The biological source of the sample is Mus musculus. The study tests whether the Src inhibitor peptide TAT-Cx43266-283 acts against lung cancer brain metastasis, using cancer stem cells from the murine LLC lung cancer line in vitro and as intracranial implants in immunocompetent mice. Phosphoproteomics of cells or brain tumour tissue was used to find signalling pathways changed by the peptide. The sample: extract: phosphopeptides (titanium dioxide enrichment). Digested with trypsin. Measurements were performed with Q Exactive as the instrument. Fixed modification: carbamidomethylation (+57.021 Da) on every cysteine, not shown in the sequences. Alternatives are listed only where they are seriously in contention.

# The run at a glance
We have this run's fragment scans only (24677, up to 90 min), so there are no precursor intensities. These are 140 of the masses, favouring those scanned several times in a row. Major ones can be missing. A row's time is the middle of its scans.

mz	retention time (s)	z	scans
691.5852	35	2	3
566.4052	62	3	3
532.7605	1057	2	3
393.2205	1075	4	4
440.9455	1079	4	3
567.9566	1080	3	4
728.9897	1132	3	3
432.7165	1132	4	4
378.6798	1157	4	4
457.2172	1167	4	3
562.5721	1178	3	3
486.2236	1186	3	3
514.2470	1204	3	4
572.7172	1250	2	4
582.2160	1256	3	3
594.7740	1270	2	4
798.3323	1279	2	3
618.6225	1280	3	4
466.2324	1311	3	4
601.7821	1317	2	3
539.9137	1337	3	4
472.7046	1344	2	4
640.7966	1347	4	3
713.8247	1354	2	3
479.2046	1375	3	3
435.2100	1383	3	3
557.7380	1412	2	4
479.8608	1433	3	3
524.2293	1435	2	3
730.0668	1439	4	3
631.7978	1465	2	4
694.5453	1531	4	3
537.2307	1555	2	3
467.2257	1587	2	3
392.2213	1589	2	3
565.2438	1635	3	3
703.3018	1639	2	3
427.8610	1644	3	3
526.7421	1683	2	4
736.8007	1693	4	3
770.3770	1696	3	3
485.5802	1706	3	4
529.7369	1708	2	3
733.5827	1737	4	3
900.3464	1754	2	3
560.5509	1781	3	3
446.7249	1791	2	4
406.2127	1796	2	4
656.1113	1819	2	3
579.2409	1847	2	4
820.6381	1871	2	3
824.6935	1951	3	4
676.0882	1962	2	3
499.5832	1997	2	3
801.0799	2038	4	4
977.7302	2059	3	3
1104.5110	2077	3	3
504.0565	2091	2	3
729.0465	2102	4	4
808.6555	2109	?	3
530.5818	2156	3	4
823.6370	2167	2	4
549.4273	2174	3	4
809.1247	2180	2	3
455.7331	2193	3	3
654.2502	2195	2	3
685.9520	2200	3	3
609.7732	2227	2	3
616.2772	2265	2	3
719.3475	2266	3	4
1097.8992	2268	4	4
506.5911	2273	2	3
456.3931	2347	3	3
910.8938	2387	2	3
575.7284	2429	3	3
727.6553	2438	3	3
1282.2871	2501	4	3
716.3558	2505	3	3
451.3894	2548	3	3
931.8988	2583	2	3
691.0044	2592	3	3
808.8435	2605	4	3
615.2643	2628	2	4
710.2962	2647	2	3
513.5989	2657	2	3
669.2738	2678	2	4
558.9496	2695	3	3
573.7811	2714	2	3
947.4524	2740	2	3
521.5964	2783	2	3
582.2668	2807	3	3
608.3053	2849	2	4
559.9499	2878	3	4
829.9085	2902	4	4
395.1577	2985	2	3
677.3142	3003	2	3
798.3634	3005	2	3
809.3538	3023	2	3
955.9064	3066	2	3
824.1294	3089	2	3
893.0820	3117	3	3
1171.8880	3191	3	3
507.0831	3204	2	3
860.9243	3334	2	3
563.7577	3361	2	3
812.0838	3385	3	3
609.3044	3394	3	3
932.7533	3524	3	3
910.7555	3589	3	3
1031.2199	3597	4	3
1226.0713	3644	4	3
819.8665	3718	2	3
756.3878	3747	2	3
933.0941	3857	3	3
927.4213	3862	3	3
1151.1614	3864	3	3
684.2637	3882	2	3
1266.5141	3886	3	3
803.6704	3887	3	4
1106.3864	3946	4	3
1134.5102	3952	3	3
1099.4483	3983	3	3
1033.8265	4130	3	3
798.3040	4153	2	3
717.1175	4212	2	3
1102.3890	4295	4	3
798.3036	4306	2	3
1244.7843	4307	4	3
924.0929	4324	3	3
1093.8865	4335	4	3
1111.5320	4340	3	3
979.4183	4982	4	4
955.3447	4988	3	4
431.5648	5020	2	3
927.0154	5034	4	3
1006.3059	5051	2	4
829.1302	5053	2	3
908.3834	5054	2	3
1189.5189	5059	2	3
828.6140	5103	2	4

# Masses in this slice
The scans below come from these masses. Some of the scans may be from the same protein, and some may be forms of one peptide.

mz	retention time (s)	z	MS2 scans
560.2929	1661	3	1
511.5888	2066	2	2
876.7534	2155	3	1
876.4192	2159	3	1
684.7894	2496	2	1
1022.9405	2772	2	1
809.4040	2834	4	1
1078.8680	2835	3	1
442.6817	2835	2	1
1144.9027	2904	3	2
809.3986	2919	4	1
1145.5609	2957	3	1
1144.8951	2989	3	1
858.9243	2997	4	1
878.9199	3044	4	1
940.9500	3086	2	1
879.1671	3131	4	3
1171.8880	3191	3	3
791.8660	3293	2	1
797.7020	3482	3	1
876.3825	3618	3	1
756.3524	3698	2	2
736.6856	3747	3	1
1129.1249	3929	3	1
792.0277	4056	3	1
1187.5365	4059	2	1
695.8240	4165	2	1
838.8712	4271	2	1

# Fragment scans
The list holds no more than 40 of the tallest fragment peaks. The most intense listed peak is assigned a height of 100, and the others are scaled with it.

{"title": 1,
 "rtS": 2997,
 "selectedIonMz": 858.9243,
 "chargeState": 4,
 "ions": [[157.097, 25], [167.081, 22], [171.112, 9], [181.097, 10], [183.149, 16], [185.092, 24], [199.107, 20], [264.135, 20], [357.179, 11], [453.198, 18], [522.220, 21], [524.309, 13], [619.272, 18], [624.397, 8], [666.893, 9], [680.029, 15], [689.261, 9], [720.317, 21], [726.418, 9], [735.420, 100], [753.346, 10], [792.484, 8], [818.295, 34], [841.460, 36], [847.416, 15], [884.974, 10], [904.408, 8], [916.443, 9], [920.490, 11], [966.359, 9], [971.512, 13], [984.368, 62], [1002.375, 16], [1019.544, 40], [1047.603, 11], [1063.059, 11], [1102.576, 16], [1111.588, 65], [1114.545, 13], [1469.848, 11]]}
Peptide call: TPS(ph)PPEEPSPLPSPTASPNHTLAPASPAPVRPR - likely; or T(ph)PSPPEEPSPLPSPTASPNHTLAPASPAPVRPR - long shot
The fragments leave the site open.
Matched peaks (best match): 624.40 -> y5, 792.48 -> y7, 1047.60 -> y10, 524.31 -> y10^2, 666.89 -> y13^2, 1469.85 -> y14, 735.42 -> y14^2, 199.11 -> b2, 689.26 -> b6, 818.30 -> b7, 1002.38 -> b9, 726.42 -> y14-H2O^2, 1102.58 -> y22-NH3^2, 181.10 -> b2-H2O, 720.32 -> b7-H3PO4, 904.41 -> b9-H3PO4, 984.37 -> b9-H2O, 1114.55 -> b11-H3PO4, 171.11 -> a2, 157.10 -> internal PS-CO, 167.08 -> internal PS-H2O, 185.09 -> internal PS, 357.18 -> internal SPTA, 453.20 -> internal PPEE

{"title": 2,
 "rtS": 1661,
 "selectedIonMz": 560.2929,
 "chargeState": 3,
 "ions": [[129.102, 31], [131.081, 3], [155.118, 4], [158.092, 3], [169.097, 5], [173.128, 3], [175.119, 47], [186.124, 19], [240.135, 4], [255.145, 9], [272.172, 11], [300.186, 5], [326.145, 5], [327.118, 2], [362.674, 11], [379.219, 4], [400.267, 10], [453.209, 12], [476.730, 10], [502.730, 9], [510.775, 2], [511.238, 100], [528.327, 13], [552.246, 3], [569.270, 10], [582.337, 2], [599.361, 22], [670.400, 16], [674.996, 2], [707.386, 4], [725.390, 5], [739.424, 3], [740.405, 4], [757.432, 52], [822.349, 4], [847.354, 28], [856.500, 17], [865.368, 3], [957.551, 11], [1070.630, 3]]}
Peptide call: GKS(ph)QQLTVSAAQKPR - near certain
Matched peaks: 175.12 -> y1, 272.17 -> y2, 400.27 -> y3, 528.33 -> y4, 599.36 -> y5, 300.19 -> y5^2, 670.40 -> y6, 757.43 -> y7, 379.22 -> y7^2, 856.50 -> y8, 957.55 -> y9, 1070.63 -> y10, 186.12 -> b2, 158.09 -> y1-NH3, 582.34 -> y5-NH3, 739.42 -> y7-H2O, 740.41 -> y7-NH3, 169.10 -> b2-NH3, 255.15 -> b3-H3PO4, 725.39 -> b7-H3PO4, 453.21 -> b8-NH3^2

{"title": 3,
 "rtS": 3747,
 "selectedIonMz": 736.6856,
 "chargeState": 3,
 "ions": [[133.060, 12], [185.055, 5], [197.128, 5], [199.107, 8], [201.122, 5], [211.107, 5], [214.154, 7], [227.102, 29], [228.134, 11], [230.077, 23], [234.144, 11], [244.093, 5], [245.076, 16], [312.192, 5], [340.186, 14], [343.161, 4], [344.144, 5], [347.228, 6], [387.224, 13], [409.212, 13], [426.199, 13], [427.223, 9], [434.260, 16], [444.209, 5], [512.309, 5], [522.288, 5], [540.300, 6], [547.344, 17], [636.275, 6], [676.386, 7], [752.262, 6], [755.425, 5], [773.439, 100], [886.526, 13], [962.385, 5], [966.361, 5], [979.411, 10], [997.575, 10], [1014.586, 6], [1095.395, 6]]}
Peptide call: ATS(ph)PSNNVDEVQIPEISLSK - likely; or ATSPS(ph)NNVDEVQIPEISLSK - long shot; or AT(ph)SPSNNVDEVQIPEISLSK - long shot
The fragments leave the site open.
Matched peaks (best match): 234.14 -> y2, 347.23 -> y3, 434.26 -> y4, 547.34 -> y5, 676.39 -> y6, 773.44 -> y7, 387.22 -> y7^2, 886.53 -> y8, 1014.59 -> y9, 752.26 -> b7, 966.36 -> b9, 1095.40 -> b10, 755.43 -> y7-H2O, 426.20 -> b5-H3PO4, 199.11 -> internal PE-CO, 201.12 -> internal IS, 227.10 -> internal PE, 228.13 -> internal VQ, 245.08 -> internal DE, 340.19 -> internal IPE, 344.14 -> internal VDE, 540.30 -> internal PEISL

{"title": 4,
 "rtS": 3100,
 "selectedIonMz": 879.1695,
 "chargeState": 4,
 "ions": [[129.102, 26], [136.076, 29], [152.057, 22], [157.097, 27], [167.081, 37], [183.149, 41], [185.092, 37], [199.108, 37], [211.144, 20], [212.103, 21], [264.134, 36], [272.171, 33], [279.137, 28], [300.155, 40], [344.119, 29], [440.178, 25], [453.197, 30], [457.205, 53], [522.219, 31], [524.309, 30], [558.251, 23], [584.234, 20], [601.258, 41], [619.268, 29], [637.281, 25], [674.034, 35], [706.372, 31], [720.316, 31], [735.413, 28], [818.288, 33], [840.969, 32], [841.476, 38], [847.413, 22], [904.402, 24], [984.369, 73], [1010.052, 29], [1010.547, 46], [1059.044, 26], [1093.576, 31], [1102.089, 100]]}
Peptide call: TPS(ph)PPEEPSPLPSPTAS(ph)PNHTLAPASPAPVRPR via the M+1 peak - likely; or TPSPPEEPS(ph)PLPSPTAS(ph)PNHTLAPASPAPVRPR via the M+1 peak - long shot; or TPS(ph)PPEEPSPLPSPT(ph)ASPNHTLAPASPAPVRPR via the M+1 peak - long shot
The fragments leave the site open.
Matched peaks (best match): 272.17 -> y2, 524.31 -> y10^2, 735.41 -> y14^2, 840.97 -> y16^2, 1059.04 -> y20^2, 706.37 -> y20^3, 199.11 -> b2, 818.29 -> b7, 1010.05 -> y20-H3PO4^2, 1102.09 -> y22-H3PO4^2, 720.32 -> b7-H3PO4, 904.40 -> b9-H3PO4, 984.37 -> b9-H2O, 453.20 -> internal PPEE, 637.28 -> internal PPEEPS, 841.48 -> y16^2 isotope, 1010.55 -> y20-H3PO4^2 isotope

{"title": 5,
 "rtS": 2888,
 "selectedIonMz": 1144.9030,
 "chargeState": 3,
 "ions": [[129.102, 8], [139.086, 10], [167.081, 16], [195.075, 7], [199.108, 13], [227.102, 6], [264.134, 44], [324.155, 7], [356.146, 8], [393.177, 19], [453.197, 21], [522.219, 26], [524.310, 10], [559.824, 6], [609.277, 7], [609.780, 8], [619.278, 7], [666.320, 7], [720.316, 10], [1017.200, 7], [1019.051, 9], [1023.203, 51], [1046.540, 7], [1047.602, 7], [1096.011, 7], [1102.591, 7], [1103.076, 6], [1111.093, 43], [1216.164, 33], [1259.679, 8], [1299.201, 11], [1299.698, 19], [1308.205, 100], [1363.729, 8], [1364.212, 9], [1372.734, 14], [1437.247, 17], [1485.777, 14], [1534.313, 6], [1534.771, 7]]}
Peptide call: TPS(ph)PPEEPSPLPSPTASPNHTLAPASPAPVRPR - very likely
Matched peaks: 1047.60 -> y10, 524.31 -> y10^2, 559.82 -> y11^2, 1019.05 -> y20^2, 1111.09 -> y22^2, 1216.16 -> y24^2, 1259.68 -> y25^2, 1308.21 -> y26^2, 1372.73 -> y27^2, 1437.25 -> y28^2, 1485.78 -> y29^2, 1534.31 -> y30^2, 1023.20 -> y30^3, 199.11 -> b2, 1102.59 -> y22-NH3^2, 1299.20 -> y26-H2O^2, 1299.70 -> y26-NH3^2, 1363.73 -> y27-H2O^2, 1364.21 -> y27-NH3^2, 720.32 -> b7-H3PO4, 227.10 -> internal PE, 324.16 -> internal PPE, 356.15 -> internal PEE, 453.20 -> internal PPEE

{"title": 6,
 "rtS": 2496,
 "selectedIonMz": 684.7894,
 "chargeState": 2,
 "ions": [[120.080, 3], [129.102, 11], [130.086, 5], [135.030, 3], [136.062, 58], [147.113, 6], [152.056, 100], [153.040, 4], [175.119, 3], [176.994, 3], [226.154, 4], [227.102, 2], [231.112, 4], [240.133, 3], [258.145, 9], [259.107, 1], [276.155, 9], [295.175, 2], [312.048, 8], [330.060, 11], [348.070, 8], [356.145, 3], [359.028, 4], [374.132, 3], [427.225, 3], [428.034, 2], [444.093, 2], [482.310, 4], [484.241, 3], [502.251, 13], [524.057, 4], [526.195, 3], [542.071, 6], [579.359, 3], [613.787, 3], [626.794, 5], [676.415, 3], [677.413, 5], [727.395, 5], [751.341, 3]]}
Peptide call: (pyro)-QFDTS(ph)PKPEEK - likely; or (pyro)-QFDT(ph)SPKPEEK - long shot
The fragments leave the site open.
Matched peaks (best match): 147.11 -> y1, 276.16 -> y2, 502.25 -> y4, 727.40 -> y6, 259.11 -> b2, 374.13 -> b3, 129.10 -> y1-H2O, 130.09 -> y1-NH3, 258.15 -> y2-H2O, 484.24 -> y4-H2O, 231.11 -> a2, 120.08 -> imm F

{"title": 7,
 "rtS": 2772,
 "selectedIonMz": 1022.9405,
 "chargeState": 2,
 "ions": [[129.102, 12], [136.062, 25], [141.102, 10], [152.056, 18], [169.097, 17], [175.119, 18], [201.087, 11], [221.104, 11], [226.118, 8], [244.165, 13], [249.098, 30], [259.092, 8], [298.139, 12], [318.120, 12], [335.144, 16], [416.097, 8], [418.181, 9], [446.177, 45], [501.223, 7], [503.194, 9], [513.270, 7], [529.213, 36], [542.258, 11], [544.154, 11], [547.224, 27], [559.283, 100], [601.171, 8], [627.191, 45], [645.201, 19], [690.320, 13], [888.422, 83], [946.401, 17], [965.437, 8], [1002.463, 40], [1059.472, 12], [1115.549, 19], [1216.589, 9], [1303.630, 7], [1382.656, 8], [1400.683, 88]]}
Peptide call: (pyro)-QHS(ph)QTPSTLNPTMPASER - near certain
Matched peaks: 175.12 -> y1, 559.28 -> y5, 690.32 -> y6, 888.42 -> y8, 1002.46 -> y9, 1115.55 -> y10, 1216.59 -> y11, 1303.63 -> y12, 1400.68 -> y13, 249.10 -> b2, 416.10 -> b3, 544.15 -> b4, 645.20 -> b5, 542.26 -> y5-NH3, 318.12 -> b3-H3PO4, 446.18 -> b4-H3PO4, 547.22 -> b5-H3PO4, 627.19 -> b5-H2O, 221.10 -> a2, 141.10 -> internal PA-CO, 169.10 -> internal PA

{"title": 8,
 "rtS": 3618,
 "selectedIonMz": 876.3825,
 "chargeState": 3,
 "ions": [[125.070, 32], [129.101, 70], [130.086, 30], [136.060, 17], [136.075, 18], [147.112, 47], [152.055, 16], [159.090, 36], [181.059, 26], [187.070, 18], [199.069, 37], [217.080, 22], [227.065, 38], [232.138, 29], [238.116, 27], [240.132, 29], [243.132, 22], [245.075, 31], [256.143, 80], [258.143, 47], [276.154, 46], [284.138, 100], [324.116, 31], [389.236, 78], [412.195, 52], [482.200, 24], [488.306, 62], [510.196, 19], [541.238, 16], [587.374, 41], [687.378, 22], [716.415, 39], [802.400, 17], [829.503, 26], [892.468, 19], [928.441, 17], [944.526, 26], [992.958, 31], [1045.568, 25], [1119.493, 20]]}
Peptide call: EDPWQEEKEES(ph)DTDLEVVLEK - near certain
Matched peaks: 147.11 -> y1, 276.15 -> y2, 389.24 -> y3, 488.31 -> y4, 587.37 -> y5, 716.42 -> y6, 829.50 -> y7, 944.53 -> y8, 1045.57 -> y9, 245.08 -> b2, 129.10 -> y1-H2O, 130.09 -> y1-NH3, 258.14 -> y2-H2O, 227.07 -> b2-H2O, 324.12 -> b3-H2O, 510.20 -> b4-H2O, 217.08 -> a2, 243.13 -> internal LE, 256.14 -> internal PW-CO, 284.14 -> internal PW, 412.20 -> internal PWQ, 541.24 -> internal PWQE, 159.09 -> imm W

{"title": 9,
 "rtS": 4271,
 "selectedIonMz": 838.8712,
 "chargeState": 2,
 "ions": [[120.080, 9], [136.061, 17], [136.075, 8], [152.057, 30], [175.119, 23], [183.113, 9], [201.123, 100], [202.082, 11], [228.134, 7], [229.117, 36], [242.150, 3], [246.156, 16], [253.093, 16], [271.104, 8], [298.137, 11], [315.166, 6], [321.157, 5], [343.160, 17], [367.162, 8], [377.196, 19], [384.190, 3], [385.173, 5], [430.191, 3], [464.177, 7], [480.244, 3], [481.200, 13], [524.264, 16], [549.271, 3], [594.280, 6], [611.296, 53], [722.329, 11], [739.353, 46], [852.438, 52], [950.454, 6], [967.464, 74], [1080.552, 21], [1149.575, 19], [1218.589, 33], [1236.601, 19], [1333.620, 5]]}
Peptide call: DLNSS(ph)IDLQSFMAR - near certain
Matched peaks: 175.12 -> y1, 246.16 -> y2, 377.20 -> y3, 524.26 -> y4, 611.30 -> y5, 739.35 -> y6, 852.44 -> y7, 967.46 -> y8, 1080.55 -> y9, 229.12 -> b2, 343.16 -> b3, 430.19 -> b4, 722.33 -> y6-NH3, 1149.58 -> y10-H3PO4, 1236.60 -> y11-H3PO4, 201.12 -> a2, 315.17 -> a3, 202.08 -> internal NS, 228.13 -> internal LN, 242.15 -> internal LQ, 120.08 -> imm F

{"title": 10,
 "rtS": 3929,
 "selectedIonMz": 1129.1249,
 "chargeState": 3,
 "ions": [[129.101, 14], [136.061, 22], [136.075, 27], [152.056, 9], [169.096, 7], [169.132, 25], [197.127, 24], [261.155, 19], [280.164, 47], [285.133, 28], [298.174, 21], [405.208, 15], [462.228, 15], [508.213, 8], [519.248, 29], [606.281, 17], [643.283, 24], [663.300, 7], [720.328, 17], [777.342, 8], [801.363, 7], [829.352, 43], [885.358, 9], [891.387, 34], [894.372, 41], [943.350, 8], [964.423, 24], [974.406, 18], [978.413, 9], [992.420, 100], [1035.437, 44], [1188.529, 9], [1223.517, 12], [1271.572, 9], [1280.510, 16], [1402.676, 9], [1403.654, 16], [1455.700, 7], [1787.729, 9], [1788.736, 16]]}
Peptide call: HFTEQWYPVTLPT(ph)GS(ph)GGSGGMGSGGGGGSGGGSGGK - toss-up; or HFTEQWYPVTLPTGS(ph)GGS(ph)GGMGSGGGGGSGGGSGGK - long shot; or HFTEQWYPVTLPT(ph)GSGGS(ph)GGMGSGGGGGSGGGSGGK - long shot
The fragments leave the site open.
Matched peaks (best match): 261.16 -> y3, 405.21 -> y5, 462.23 -> y6, 519.25 -> y7, 606.28 -> y8, 663.30 -> y9, 720.33 -> y10, 777.34 -> y11, 891.39 -> y13, 978.41 -> y14, 1035.44 -> y15, 1223.52 -> y17, 1280.51 -> y18, 285.13 -> b2, 643.28 -> b5, 829.35 -> b6, 992.42 -> b7, 1188.53 -> b9, 1402.68 -> b11, 129.10 -> y1-H2O, 943.35 -> y25-H3PO4^2, 974.41 -> b7-H2O, 1271.57 -> b10-H2O, 801.36 -> a6, 964.42 -> a7, 169.13 -> internal PV-CO, 197.13 -> internal PV, 280.16 -> internal PVT-H2O, 298.17 -> internal PVT, 136.08 -> imm Y

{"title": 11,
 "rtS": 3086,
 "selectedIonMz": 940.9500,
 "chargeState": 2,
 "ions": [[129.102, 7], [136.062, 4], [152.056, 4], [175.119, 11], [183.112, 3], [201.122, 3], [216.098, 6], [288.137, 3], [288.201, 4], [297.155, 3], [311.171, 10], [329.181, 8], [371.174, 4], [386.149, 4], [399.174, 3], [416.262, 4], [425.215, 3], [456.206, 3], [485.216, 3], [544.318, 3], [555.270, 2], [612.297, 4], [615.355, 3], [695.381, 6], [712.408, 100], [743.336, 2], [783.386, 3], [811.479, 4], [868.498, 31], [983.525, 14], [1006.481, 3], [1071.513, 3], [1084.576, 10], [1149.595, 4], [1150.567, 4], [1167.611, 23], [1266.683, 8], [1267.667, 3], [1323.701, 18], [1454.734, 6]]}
Peptide call: LSQMGVT(ph)TDGVPAQQLR - near certain
Matched peaks: 175.12 -> y1, 288.20 -> y2, 416.26 -> y3, 544.32 -> y4, 615.36 -> y5, 712.41 -> y6, 811.48 -> y7, 868.50 -> y8, 983.53 -> y9, 1084.58 -> y10, 201.12 -> b2, 329.18 -> b3, 695.38 -> y6-NH3, 1167.61 -> y11-H3PO4, 1266.68 -> y12-H3PO4, 1323.70 -> y13-H3PO4, 1454.73 -> y14-H3PO4, 183.11 -> b2-H2O, 311.17 -> b3-H2O, 1071.51 -> b11-H3PO4, 216.10 -> internal SQ, 288.14 -> internal MGV, 297.16 -> internal PAQ, 425.22 -> internal PAQQ

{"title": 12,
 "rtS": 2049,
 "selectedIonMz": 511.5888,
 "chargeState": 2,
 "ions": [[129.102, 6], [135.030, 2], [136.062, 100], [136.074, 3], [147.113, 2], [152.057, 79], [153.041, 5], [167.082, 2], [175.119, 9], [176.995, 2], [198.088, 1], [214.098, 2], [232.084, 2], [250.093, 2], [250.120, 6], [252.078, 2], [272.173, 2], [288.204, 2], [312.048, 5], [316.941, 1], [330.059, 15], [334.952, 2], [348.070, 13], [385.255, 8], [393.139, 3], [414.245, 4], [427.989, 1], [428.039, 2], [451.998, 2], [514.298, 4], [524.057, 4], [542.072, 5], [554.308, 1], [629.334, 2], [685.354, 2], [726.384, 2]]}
Peptide call: no reliable match

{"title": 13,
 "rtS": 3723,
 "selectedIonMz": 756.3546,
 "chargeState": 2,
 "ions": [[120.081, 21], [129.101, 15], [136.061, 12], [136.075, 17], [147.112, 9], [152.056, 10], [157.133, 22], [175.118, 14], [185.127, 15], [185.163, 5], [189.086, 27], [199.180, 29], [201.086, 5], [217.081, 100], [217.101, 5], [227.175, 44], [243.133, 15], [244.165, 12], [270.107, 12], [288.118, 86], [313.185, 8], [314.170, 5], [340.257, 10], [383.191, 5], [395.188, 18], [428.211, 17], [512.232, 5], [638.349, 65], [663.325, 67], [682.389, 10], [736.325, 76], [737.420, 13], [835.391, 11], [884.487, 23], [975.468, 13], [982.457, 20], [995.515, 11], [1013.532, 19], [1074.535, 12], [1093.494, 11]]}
Peptide call: SEALEFVPIDS(ph)PK - near certain
Matched peaks: 147.11 -> y1, 244.17 -> y2, 736.33 -> y6, 835.39 -> y7, 982.46 -> y8, 217.08 -> b2, 288.12 -> b3, 129.10 -> y1-H2O, 313.19 -> y3-H3PO4, 428.21 -> y4-H3PO4, 638.35 -> y6-H3PO4, 737.42 -> y7-H3PO4, 884.49 -> y8-H3PO4, 1013.53 -> y9-H3PO4, 1093.49 -> y9-H2O, 270.11 -> b3-H2O, 383.19 -> b4-H2O, 512.23 -> b5-H2O, 189.09 -> a2, 157.13 -> internal AL-CO, 185.13 -> internal AL, 201.09 -> internal EA, 243.13 -> internal LE, 314.17 -> internal EAL, 120.08 -> imm F

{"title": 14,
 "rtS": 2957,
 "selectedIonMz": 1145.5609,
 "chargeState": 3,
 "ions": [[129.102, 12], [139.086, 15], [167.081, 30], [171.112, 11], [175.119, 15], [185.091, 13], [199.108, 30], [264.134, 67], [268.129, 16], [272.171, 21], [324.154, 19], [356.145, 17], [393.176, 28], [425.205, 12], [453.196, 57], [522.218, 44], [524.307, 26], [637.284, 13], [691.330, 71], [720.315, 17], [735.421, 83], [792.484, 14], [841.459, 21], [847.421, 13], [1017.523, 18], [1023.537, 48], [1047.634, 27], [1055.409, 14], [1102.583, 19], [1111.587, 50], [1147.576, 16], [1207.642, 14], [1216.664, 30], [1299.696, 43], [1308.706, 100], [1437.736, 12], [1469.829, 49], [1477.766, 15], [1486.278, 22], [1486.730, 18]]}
Peptide call: TPSPPEEPSPLPS(ph)PTASPN(deam)HTLAPASPAPVRPR via the M+1 peak - very likely
Matched peaks: 175.12 -> y1, 272.17 -> y2, 792.48 -> y7, 524.31 -> y10^2, 1469.83 -> y14, 735.42 -> y14^2, 841.46 -> y16^2, 199.11 -> b2, 1102.58 -> y22-H3PO4^2, 1207.64 -> y24-H3PO4^2, 1299.70 -> y26-H3PO4^2, 268.13 -> b3-H2O, 720.32 -> b7-H2O, 171.11 -> a2, 324.15 -> internal PPE, 356.15 -> internal PEE, 453.20 -> internal PPEE, 637.28 -> internal PSPPEE

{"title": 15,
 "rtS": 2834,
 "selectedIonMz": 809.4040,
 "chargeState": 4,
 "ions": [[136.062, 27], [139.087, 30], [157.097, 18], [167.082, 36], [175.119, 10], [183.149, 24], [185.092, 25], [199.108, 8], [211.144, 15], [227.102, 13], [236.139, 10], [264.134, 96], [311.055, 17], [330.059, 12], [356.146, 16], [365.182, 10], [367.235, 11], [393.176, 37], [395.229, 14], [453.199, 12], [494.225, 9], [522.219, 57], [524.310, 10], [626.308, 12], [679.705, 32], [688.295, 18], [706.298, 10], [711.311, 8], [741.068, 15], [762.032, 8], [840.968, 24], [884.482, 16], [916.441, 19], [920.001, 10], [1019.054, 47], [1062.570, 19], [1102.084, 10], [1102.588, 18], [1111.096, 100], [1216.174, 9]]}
Against scan 5, this peptide measures about 198.10 Da lighter. Recurring here: scan 5's y10^2, y20^2, y22^2 and y24^2.
Peptide call: S(ph)PPEEPSPLPSPTASPNHTLAPASPAPVRPR - likely; or SPPEEPS(ph)PLPSPTASPNHTLAPASPAPVRPR - long shot
The fragments leave the site open.
Matched peaks (best match): 175.12 -> y1, 524.31 -> y10^2, 840.97 -> y16^2, 884.48 -> y17^2, 920.00 -> y18^2, 1019.05 -> y20^2, 679.71 -> y20^3, 1062.57 -> y21^2, 1111.10 -> y22^2, 741.07 -> y22^3, 1216.17 -> y24^2, 1102.08 -> y22-H2O^2, 1102.59 -> y22-NH3^2, 167.08 -> b2-H3PO4, 264.13 -> b3-H3PO4, 393.18 -> b4-H3PO4, 522.22 -> b5-H3PO4, 706.30 -> b7-H3PO4, 916.44 -> b9-H3PO4, 157.10 -> internal PS-CO, 183.15 -> internal PL-CO, 185.09 -> internal PS, 199.11 -> internal PT, 211.14 -> internal PL, 227.10 -> internal PE, 356.15 -> internal PEE, 395.23 -> internal PSPL, 453.20 -> internal PPEE

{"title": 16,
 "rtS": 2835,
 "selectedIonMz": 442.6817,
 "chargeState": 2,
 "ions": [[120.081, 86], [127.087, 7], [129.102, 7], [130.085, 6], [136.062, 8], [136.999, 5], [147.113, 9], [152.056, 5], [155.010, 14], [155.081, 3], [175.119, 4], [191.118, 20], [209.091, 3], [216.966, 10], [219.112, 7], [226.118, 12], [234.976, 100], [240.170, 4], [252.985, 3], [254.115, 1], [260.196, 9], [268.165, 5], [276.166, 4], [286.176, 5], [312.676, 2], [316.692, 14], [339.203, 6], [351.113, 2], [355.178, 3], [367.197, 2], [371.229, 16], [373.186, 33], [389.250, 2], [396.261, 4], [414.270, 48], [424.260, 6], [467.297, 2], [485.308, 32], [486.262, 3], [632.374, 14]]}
Peptide call: unknown

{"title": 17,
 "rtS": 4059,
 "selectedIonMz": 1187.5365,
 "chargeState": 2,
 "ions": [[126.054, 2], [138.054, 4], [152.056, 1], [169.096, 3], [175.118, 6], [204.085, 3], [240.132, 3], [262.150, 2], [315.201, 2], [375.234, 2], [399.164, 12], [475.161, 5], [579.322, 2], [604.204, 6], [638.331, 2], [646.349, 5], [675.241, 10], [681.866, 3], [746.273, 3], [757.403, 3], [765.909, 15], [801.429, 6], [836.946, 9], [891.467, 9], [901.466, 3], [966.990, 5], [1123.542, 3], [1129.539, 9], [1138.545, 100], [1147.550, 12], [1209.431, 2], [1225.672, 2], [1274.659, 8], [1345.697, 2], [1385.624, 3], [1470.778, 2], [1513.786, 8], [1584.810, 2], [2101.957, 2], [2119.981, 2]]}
Peptide call: (pyro)-QYS(ph)MEAAPAAPFRPSQGFLSR - near certain
Matched peaks: 175.12 -> y1, 262.15 -> y2, 375.23 -> y3, 579.32 -> y5, 891.47 -> y8, 646.35 -> y11^2, 681.87 -> y12^2, 765.91 -> y14^2, 801.43 -> y15^2, 836.95 -> y16^2, 901.47 -> y17^2, 966.99 -> y18^2, 1274.66 -> y11-NH3, 1345.70 -> y12-NH3, 1513.79 -> y14-NH3, 757.40 -> y14-NH3^2, 1584.81 -> y15-NH3, 475.16 -> b4-H3PO4, 604.20 -> b5-H3PO4, 675.24 -> b6-H3PO4, 746.27 -> b7-H3PO4, 1385.62 -> b13-H3PO4, 2101.96 -> b20-H3PO4, 1138.55 -> parent-H3PO4^2, 169.10 -> internal AP, 240.13 -> internal AAP

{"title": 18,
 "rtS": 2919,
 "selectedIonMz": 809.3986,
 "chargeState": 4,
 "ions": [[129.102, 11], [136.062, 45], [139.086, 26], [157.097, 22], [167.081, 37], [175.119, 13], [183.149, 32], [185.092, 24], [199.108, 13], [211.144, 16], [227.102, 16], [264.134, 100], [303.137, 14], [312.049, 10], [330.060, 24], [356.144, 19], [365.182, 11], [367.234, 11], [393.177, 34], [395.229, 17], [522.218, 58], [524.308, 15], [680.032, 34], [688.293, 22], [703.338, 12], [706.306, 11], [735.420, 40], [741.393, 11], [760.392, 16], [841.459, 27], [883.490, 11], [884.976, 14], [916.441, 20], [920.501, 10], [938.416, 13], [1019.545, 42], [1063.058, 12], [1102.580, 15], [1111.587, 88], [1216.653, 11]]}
Peptide call: S(ph)PPEEPSPLPSPTASPNHTLAPASPAPVRPR - toss-up; or SPPEEPSPLPSPTAS(ph)PNHTLAPASPAPVRPR - long shot; or SPPEEPS(ph)PLPSPTASPNHTLAPASPAPVRPR - long shot; or SPPEEPSPLPS(ph)PTASPNHTLAPASPAPVRPR - long shot
The fragments leave the site open.
Matched peaks (best match): 175.12 -> y1, 524.31 -> y10^2, 735.42 -> y14^2, 1102.58 -> y22-NH3^2, 167.08 -> b2-H3PO4, 264.13 -> b3-H3PO4, 393.18 -> b4-H3PO4, 522.22 -> b5-H3PO4, 706.31 -> b7-H3PO4, 916.44 -> b9-H3PO4, 356.14 -> internal PEE, 395.23 -> internal PSPL

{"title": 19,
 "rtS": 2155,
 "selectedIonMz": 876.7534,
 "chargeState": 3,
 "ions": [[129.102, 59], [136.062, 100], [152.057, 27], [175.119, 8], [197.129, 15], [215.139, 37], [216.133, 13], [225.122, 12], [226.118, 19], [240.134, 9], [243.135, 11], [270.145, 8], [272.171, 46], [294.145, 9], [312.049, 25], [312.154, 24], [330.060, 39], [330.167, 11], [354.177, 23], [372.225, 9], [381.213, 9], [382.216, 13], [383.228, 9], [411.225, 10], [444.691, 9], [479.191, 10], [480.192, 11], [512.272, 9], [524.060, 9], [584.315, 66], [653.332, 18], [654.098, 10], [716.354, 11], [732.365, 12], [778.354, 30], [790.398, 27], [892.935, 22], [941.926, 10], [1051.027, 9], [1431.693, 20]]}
Peptide call: ELSVTSKPQQPSESQLHS(ph)PSQPR via the M+1 peak - very likely
Matched peaks: 175.12 -> y1, 272.17 -> y2, 584.32 -> y5, 444.69 -> y7^2, 941.93 -> y16^2, 243.14 -> b2, 330.17 -> b3, 653.33 -> y6-H3PO4, 790.40 -> y7-H3PO4, 1431.69 -> y13-H3PO4, 716.35 -> y13-H3PO4^2, 892.94 -> y16-H3PO4^2, 1051.03 -> y19-H3PO4^2, 225.12 -> b2-H2O, 312.15 -> b3-H2O, 411.23 -> b4-H2O, 512.27 -> b5-H2O, 215.14 -> a2, 216.13 -> internal SK, 226.12 -> internal PQ, 354.18 -> internal PQQ

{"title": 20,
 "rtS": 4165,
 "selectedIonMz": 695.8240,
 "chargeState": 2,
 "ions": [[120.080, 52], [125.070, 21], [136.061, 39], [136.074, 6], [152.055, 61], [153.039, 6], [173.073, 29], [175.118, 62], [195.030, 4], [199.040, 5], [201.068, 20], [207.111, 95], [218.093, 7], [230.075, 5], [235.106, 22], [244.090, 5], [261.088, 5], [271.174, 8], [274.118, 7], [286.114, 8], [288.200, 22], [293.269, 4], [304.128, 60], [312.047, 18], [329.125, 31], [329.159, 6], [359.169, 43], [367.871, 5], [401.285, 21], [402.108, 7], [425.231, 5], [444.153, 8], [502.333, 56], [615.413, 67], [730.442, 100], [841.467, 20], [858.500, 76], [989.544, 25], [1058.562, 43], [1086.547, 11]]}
Peptide call: SFS(ph)MQDLTLIR - near certain
Matched peaks: 175.12 -> y1, 288.20 -> y2, 401.29 -> y3, 502.33 -> y4, 615.41 -> y5, 730.44 -> y6, 858.50 -> y7, 989.54 -> y8, 235.11 -> b2, 402.11 -> b3, 271.17 -> y2-NH3, 841.47 -> y7-NH3, 1058.56 -> y9-H3PO4, 304.13 -> b3-H3PO4, 207.11 -> a2, 244.09 -> internal QD, 120.08 -> imm F

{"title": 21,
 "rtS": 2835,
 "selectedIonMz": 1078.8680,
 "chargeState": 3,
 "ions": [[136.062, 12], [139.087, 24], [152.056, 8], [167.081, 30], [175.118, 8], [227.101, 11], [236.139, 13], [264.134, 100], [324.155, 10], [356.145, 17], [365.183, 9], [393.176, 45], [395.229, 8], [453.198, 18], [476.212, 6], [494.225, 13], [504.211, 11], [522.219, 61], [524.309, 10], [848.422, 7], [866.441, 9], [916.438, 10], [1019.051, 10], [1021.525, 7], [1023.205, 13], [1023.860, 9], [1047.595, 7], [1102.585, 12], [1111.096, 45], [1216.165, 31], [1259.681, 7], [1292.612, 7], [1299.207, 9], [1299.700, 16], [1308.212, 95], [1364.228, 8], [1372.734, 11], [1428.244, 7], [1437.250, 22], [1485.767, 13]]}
Relative to scan 5, this peptide measures about 198.11 Da lighter. Recurring here: scan 5's y22^2, y24^2, y25^2, y26^2, y27^2, y28^2, y29^2 and y30^3.
Peptide call: S(ph)PPEEPSPLPSPTASPNHTLAPASPAPVRPR - very likely
Matched peaks: 175.12 -> y1, 1047.60 -> y10, 524.31 -> y10^2, 1019.05 -> y20^2, 1111.10 -> y22^2, 1216.17 -> y24^2, 1259.68 -> y25^2, 1308.21 -> y26^2, 1372.73 -> y27^2, 1437.25 -> y28^2, 1485.77 -> y29^2, 1023.21 -> y30^3, 1102.59 -> y22-NH3^2, 1299.21 -> y26-H2O^2, 1299.70 -> y26-NH3^2, 1364.23 -> y27-NH3^2, 1428.24 -> y28-H2O^2, 167.08 -> b2-H3PO4, 264.13 -> b3-H3PO4, 393.18 -> b4-H3PO4, 522.22 -> b5-H3PO4, 916.44 -> b9-H3PO4, 227.10 -> internal PE, 324.16 -> internal PPE, 356.15 -> internal PEE, 395.23 -> internal PSPL, 453.20 -> internal PPEE

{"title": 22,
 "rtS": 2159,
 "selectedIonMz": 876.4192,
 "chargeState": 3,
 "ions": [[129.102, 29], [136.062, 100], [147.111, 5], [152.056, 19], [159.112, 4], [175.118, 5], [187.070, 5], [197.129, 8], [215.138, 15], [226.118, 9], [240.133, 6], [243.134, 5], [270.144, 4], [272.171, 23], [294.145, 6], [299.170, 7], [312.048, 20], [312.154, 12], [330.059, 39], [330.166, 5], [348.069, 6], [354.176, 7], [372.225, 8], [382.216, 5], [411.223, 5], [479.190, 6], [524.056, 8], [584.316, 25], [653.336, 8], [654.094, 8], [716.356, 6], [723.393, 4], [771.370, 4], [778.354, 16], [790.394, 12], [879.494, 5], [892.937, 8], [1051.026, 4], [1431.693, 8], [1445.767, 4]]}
Peptide call: ELSVTSKPQQPSESQLHS(ph)PSQPR - very likely
Matched peaks: 175.12 -> y1, 272.17 -> y2, 584.32 -> y5, 243.13 -> b2, 330.17 -> b3, 653.34 -> y6-H3PO4, 790.39 -> y7-H3PO4, 1431.69 -> y13-H3PO4, 716.36 -> y13-H3PO4^2, 892.94 -> y16-H3PO4^2, 1051.03 -> y19-H3PO4^2, 312.15 -> b3-H2O, 411.22 -> b4-H2O, 215.14 -> a2, 354.18 -> internal PQQ

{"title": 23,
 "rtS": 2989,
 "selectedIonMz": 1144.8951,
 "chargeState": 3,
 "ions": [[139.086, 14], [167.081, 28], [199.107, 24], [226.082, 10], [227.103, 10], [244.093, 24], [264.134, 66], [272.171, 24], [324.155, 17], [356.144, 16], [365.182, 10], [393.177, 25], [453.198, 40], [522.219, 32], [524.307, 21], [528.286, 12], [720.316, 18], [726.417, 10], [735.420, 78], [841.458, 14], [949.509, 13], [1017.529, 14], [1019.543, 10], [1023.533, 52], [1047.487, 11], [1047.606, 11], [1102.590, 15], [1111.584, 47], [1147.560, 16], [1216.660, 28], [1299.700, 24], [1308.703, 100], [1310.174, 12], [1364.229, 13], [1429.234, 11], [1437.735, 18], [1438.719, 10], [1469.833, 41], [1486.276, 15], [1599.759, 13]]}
Peptide call: TPS(ph)PPEEPSPLPSPTASPNHTLAPASPAPVRPR - long shot; or TPSPPEEPSPLPSPTAS(ph)PNHTLAPASPAPVRPR - long shot; or TPSPPEEPSPLPS(ph)PTASPNHTLAPASPAPVRPR - long shot; or TPSPPEEPS(ph)PLPSPTASPNHTLAPASPAPVRPR - long shot
The fragments leave the site open.
Matched peaks (best match): 272.17 -> y2, 1047.61 -> y10, 524.31 -> y10^2, 1469.83 -> y14, 735.42 -> y14^2, 199.11 -> b2, 726.42 -> y14-H2O^2, 1102.59 -> y22-NH3^2, 1299.70 -> y26-NH3^2, 365.18 -> b4-H3PO4, 720.32 -> b7-H3PO4, 324.16 -> internal PPE, 356.14 -> internal PEE, 453.20 -> internal PPEE

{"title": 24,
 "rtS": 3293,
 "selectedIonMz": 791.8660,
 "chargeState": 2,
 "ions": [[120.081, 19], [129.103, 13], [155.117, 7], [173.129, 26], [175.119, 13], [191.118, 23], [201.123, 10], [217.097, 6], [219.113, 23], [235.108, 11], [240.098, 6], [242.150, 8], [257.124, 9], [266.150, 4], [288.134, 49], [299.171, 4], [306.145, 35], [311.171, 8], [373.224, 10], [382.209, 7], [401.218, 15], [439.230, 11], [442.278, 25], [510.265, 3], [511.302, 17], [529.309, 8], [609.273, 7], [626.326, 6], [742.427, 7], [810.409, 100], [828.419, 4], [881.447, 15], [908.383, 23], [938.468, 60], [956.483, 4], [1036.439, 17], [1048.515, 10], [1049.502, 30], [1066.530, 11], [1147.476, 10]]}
Peptide call: AFSIQGAPSDS(ph)GPLR - very likely
Matched peaks: 175.12 -> y1, 442.28 -> y4, 609.27 -> y5, 908.38 -> y8, 1036.44 -> y10, 219.11 -> b2, 306.15 -> b3, 511.30 -> y5-H3PO4, 626.33 -> y6-H3PO4, 810.41 -> y8-H3PO4, 881.45 -> y9-H3PO4, 938.47 -> y10-H3PO4, 1066.53 -> y11-H3PO4, 1147.48 -> y11-NH3, 288.13 -> b3-H2O, 401.22 -> b4-H2O, 191.12 -> a2, 173.13 -> internal SI-CO, 201.12 -> internal SI, 217.10 -> internal FS-H2O, 235.11 -> internal FS, 242.15 -> internal IQ, 257.12 -> internal QGA, 299.17 -> internal IQG, 120.08 -> imm F

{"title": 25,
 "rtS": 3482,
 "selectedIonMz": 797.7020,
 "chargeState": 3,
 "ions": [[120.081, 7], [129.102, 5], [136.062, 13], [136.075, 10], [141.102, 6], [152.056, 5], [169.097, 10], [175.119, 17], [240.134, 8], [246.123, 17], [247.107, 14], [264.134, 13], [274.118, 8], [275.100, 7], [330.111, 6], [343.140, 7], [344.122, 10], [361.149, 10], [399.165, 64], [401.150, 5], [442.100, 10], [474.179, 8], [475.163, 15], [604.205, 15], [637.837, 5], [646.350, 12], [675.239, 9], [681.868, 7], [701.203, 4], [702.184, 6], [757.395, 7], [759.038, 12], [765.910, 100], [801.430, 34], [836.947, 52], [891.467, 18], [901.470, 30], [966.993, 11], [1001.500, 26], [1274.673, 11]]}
Against scan 17, this peptide measures about 17.03 Da heavier. The peaks in common include scan 17's y8, y11^2, y12^2, y14^2, y15^2, y16^2, y17^2 and y18^2.
Peptide call: QYS(ph)MEAAPAAPFRPSQGFLSR - near certain
Matched peaks: 175.12 -> y1, 891.47 -> y8, 646.35 -> y11^2, 681.87 -> y12^2, 765.91 -> y14^2, 801.43 -> y15^2, 836.95 -> y16^2, 901.47 -> y17^2, 966.99 -> y18^2, 1274.67 -> y11-NH3, 637.84 -> y11-NH3^2, 757.40 -> y14-NH3^2, 1001.50 -> y19-H3PO4^2, 274.12 -> b2-H2O, 275.10 -> b2-NH3, 361.15 -> b3-H3PO4, 442.10 -> b3-NH3, 701.20 -> b5-H2O, 702.18 -> b5-NH3, 264.13 -> a2, 141.10 -> internal AP-CO, 169.10 -> internal AP, 240.13 -> internal AAP, 120.08 -> imm F, 136.08 -> imm Y

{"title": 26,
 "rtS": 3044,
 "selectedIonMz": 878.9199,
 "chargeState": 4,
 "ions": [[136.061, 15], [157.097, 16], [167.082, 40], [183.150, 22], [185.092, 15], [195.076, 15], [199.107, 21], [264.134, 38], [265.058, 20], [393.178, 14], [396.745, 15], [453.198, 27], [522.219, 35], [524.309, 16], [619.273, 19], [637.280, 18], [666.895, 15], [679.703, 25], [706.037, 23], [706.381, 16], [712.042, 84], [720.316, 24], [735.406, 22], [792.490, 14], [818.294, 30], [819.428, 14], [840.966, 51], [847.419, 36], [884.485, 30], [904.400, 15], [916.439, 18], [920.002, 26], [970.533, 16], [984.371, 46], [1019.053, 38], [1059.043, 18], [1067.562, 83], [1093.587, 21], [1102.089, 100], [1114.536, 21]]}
Compared with scan 5, this peptide measures about 79.96 Da heavier. Recurring here: scan 5's b2, y10^2 and y20^2.
Peptide call: TPS(ph)PPEEPSPLPS(ph)PTASPNHTLAPASPAPVRPR - likely; or TPSPPEEPS(ph)PLPS(ph)PTASPNHTLAPASPAPVRPR - long shot
The fragments leave the site open.
Matched peaks (best match): 792.49 -> y7, 396.75 -> y7^2, 524.31 -> y10^2, 666.90 -> y13^2, 840.97 -> y16^2, 884.49 -> y17^2, 920.00 -> y18^2, 970.53 -> y19^2, 1019.05 -> y20^2, 679.70 -> y20^3, 199.11 -> b2, 818.29 -> b7, 1102.09 -> y22-H3PO4^2, 720.32 -> b7-H3PO4, 904.40 -> b9-H3PO4, 984.37 -> b9-H2O, 1114.54 -> b11-H3PO4, 157.10 -> internal PS-CO, 167.08 -> internal PS-H2O, 185.09 -> internal PS, 265.06 -> internal PS(ph), 453.20 -> internal PPEE, 637.28 -> internal PPEEPS

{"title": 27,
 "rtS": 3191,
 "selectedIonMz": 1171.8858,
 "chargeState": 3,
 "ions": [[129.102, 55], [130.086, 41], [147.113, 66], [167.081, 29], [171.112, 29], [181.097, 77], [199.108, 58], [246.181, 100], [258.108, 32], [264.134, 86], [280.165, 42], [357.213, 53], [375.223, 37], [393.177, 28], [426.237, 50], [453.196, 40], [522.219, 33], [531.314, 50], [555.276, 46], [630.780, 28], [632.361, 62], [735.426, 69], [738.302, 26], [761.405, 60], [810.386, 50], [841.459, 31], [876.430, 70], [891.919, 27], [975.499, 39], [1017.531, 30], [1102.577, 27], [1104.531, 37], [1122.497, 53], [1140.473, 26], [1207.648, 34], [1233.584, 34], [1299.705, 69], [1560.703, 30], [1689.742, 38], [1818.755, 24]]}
Peptide call: TPSPPEEPS(ph)PLPS(ph)PTASPN(deam)HTLAPASPAPVRPR - toss-up
Matched peaks: 735.43 -> y14^2, 841.46 -> y16^2, 199.11 -> b2, 1102.58 -> y22-H3PO4^2, 1207.65 -> y24-H3PO4^2, 181.10 -> b2-H2O, 1233.58 -> b24-H3PO4^2, 171.11 -> a2

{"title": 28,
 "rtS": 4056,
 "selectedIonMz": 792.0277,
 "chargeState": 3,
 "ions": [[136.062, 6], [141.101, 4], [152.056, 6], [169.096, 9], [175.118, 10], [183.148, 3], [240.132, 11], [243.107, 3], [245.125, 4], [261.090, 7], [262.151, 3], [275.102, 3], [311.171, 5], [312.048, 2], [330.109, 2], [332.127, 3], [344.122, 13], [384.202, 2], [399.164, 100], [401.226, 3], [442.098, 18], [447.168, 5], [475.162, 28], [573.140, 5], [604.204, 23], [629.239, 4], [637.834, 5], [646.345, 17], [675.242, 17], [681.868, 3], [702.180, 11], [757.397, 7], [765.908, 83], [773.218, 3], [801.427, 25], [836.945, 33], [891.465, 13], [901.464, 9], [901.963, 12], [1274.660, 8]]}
Same neutral mass as scan 17, in a different charge state and at about the same time. Shared peaks include scan 17's y2, y8, y11^2, y12^2, y14^2, y15^2, y16^2 and y17^2.
Peptide call: (pyro)-QYS(ph)MEAAPAAPFRPSQGFLSR - near certain
Matched peaks: 175.12 -> y1, 262.15 -> y2, 891.47 -> y8, 646.35 -> y11^2, 681.87 -> y12^2, 765.91 -> y14^2, 801.43 -> y15^2, 836.95 -> y16^2, 901.46 -> y17^2, 275.10 -> b2, 442.10 -> b3, 573.14 -> b4, 702.18 -> b5, 773.22 -> b6, 245.13 -> y2-NH3, 1274.66 -> y11-NH3, 637.83 -> y11-NH3^2, 757.40 -> y14-NH3^2, 344.12 -> b3-H3PO4, 475.16 -> b4-H3PO4, 604.20 -> b5-H3PO4, 675.24 -> b6-H3PO4, 141.10 -> internal AP-CO, 169.10 -> internal AP, 240.13 -> internal AAP, 261.09 -> internal ME, 311.17 -> internal AAPA, 332.13 -> internal MEA, 401.23 -> internal PFR, 901.96 -> y17^2 isotope

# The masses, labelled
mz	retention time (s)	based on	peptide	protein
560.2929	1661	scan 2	GKS(ph)QQLTVSAAQKPR	Syngap1
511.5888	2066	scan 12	unknown	-
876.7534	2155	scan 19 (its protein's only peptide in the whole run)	ELSVTSKPQQPSESQLHS(ph)PSQPR via the M+1 peak	Ttf2 (rests on one peptide)
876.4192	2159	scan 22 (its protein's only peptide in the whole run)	ELSVTSKPQQPSESQLHS(ph)PSQPR	Ttf2 (rests on one peptide)
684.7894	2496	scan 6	(pyro)-QFDTS(ph)PKPEEK (site uncertain)	Bclaf3
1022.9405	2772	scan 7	(pyro)-QHS(ph)QTPSTLNPTMPASER	Syngap1
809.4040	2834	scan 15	S(ph)PPEEPSPLPSPTASPNHTLAPASPAPVRPR (site uncertain)	Amph
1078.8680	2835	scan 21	S(ph)PPEEPSPLPSPTASPNHTLAPASPAPVRPR	Amph
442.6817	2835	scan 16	unknown	-
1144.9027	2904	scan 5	TPS(ph)PPEEPSPLPSPTASPNHTLAPASPAPVRPR	Amph
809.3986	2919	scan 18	S(ph)PPEEPSPLPSPTASPNHTLAPASPAPVRPR (uncertain)	Amph, if the peptide is right
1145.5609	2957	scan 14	TPSPPEEPSPLPS(ph)PTASPN(deam)HTLAPASPAPVRPR via the M+1 peak	Amph
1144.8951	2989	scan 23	TPS(ph)PPEEPSPLPSPTASPNHTLAPASPAPVRPR (only a guess)	Amph, if the peptide is right
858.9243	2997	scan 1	TPS(ph)PPEEPSPLPSPTASPNHTLAPASPAPVRPR (site uncertain)	Amph
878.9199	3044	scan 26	TPS(ph)PPEEPSPLPS(ph)PTASPNHTLAPASPAPVRPR (site uncertain)	Amph
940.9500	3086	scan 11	LSQMGVT(ph)TDGVPAQQLR	Syngap1
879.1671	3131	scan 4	TPS(ph)PPEEPSPLPSPTAS(ph)PNHTLAPASPAPVRPR via the M+1 peak (site uncertain)	Amph
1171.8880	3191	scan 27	TPSPPEEPS(ph)PLPS(ph)PTASPN(deam)HTLAPASPAPVRPR (uncertain)	Amph, if the peptide is right
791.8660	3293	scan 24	AFSIQGAPSDS(ph)GPLR	Amph
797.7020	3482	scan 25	QYS(ph)MEAAPAAPFRPSQGFLSR	Syngap1
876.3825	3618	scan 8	EDPWQEEKEES(ph)DTDLEVVLEK	Knop1
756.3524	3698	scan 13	SEALEFVPIDS(ph)PK	Knop1
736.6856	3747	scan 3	ATS(ph)PSNNVDEVQIPEISLSK (site uncertain)	Knop1
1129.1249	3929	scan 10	HFTEQWYPVTLPT(ph)GS(ph)GGSGGMGSGGGGGSGGGSGGK (site uncertain)	Syngap1
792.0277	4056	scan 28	(pyro)-QYS(ph)MEAAPAAPFRPSQGFLSR	Syngap1
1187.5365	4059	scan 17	(pyro)-QYS(ph)MEAAPAAPFRPSQGFLSR	Syngap1
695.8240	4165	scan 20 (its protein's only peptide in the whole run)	SFS(ph)MQDLTLIR	Reep2 (rests on one peptide)
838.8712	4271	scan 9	DLNSS(ph)IDLQSFMAR	Syngap1

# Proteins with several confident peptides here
- Scans 1, 4, 5, 14, 15, 21, 24 and 26: 3 peptides of Amphiphysin (Amph, Q7TQF7). These scans cover residues 242-256 and 260-292 of its 686 residues. Scans 18, 23 and 27 may belong here too.
- Scans 2, 7, 9, 10, 11, 17, 25 and 28: 6 peptides of Ras/Rap GTPase-activating protein SynGAP (Syngap1, F6SEU4). These scans cover residues 115-135, 357-392, 762-775, 906-922, 1068-1082 and 1133-1150 of its 1340 residues.
- Scans 3, 8 and 13: 3 peptides of Lysine-rich nucleolar protein 1 (Knop1, Q9Z2Q2). These scans cover residues 55-74, 251-263 and 302-322 of its 478 residues.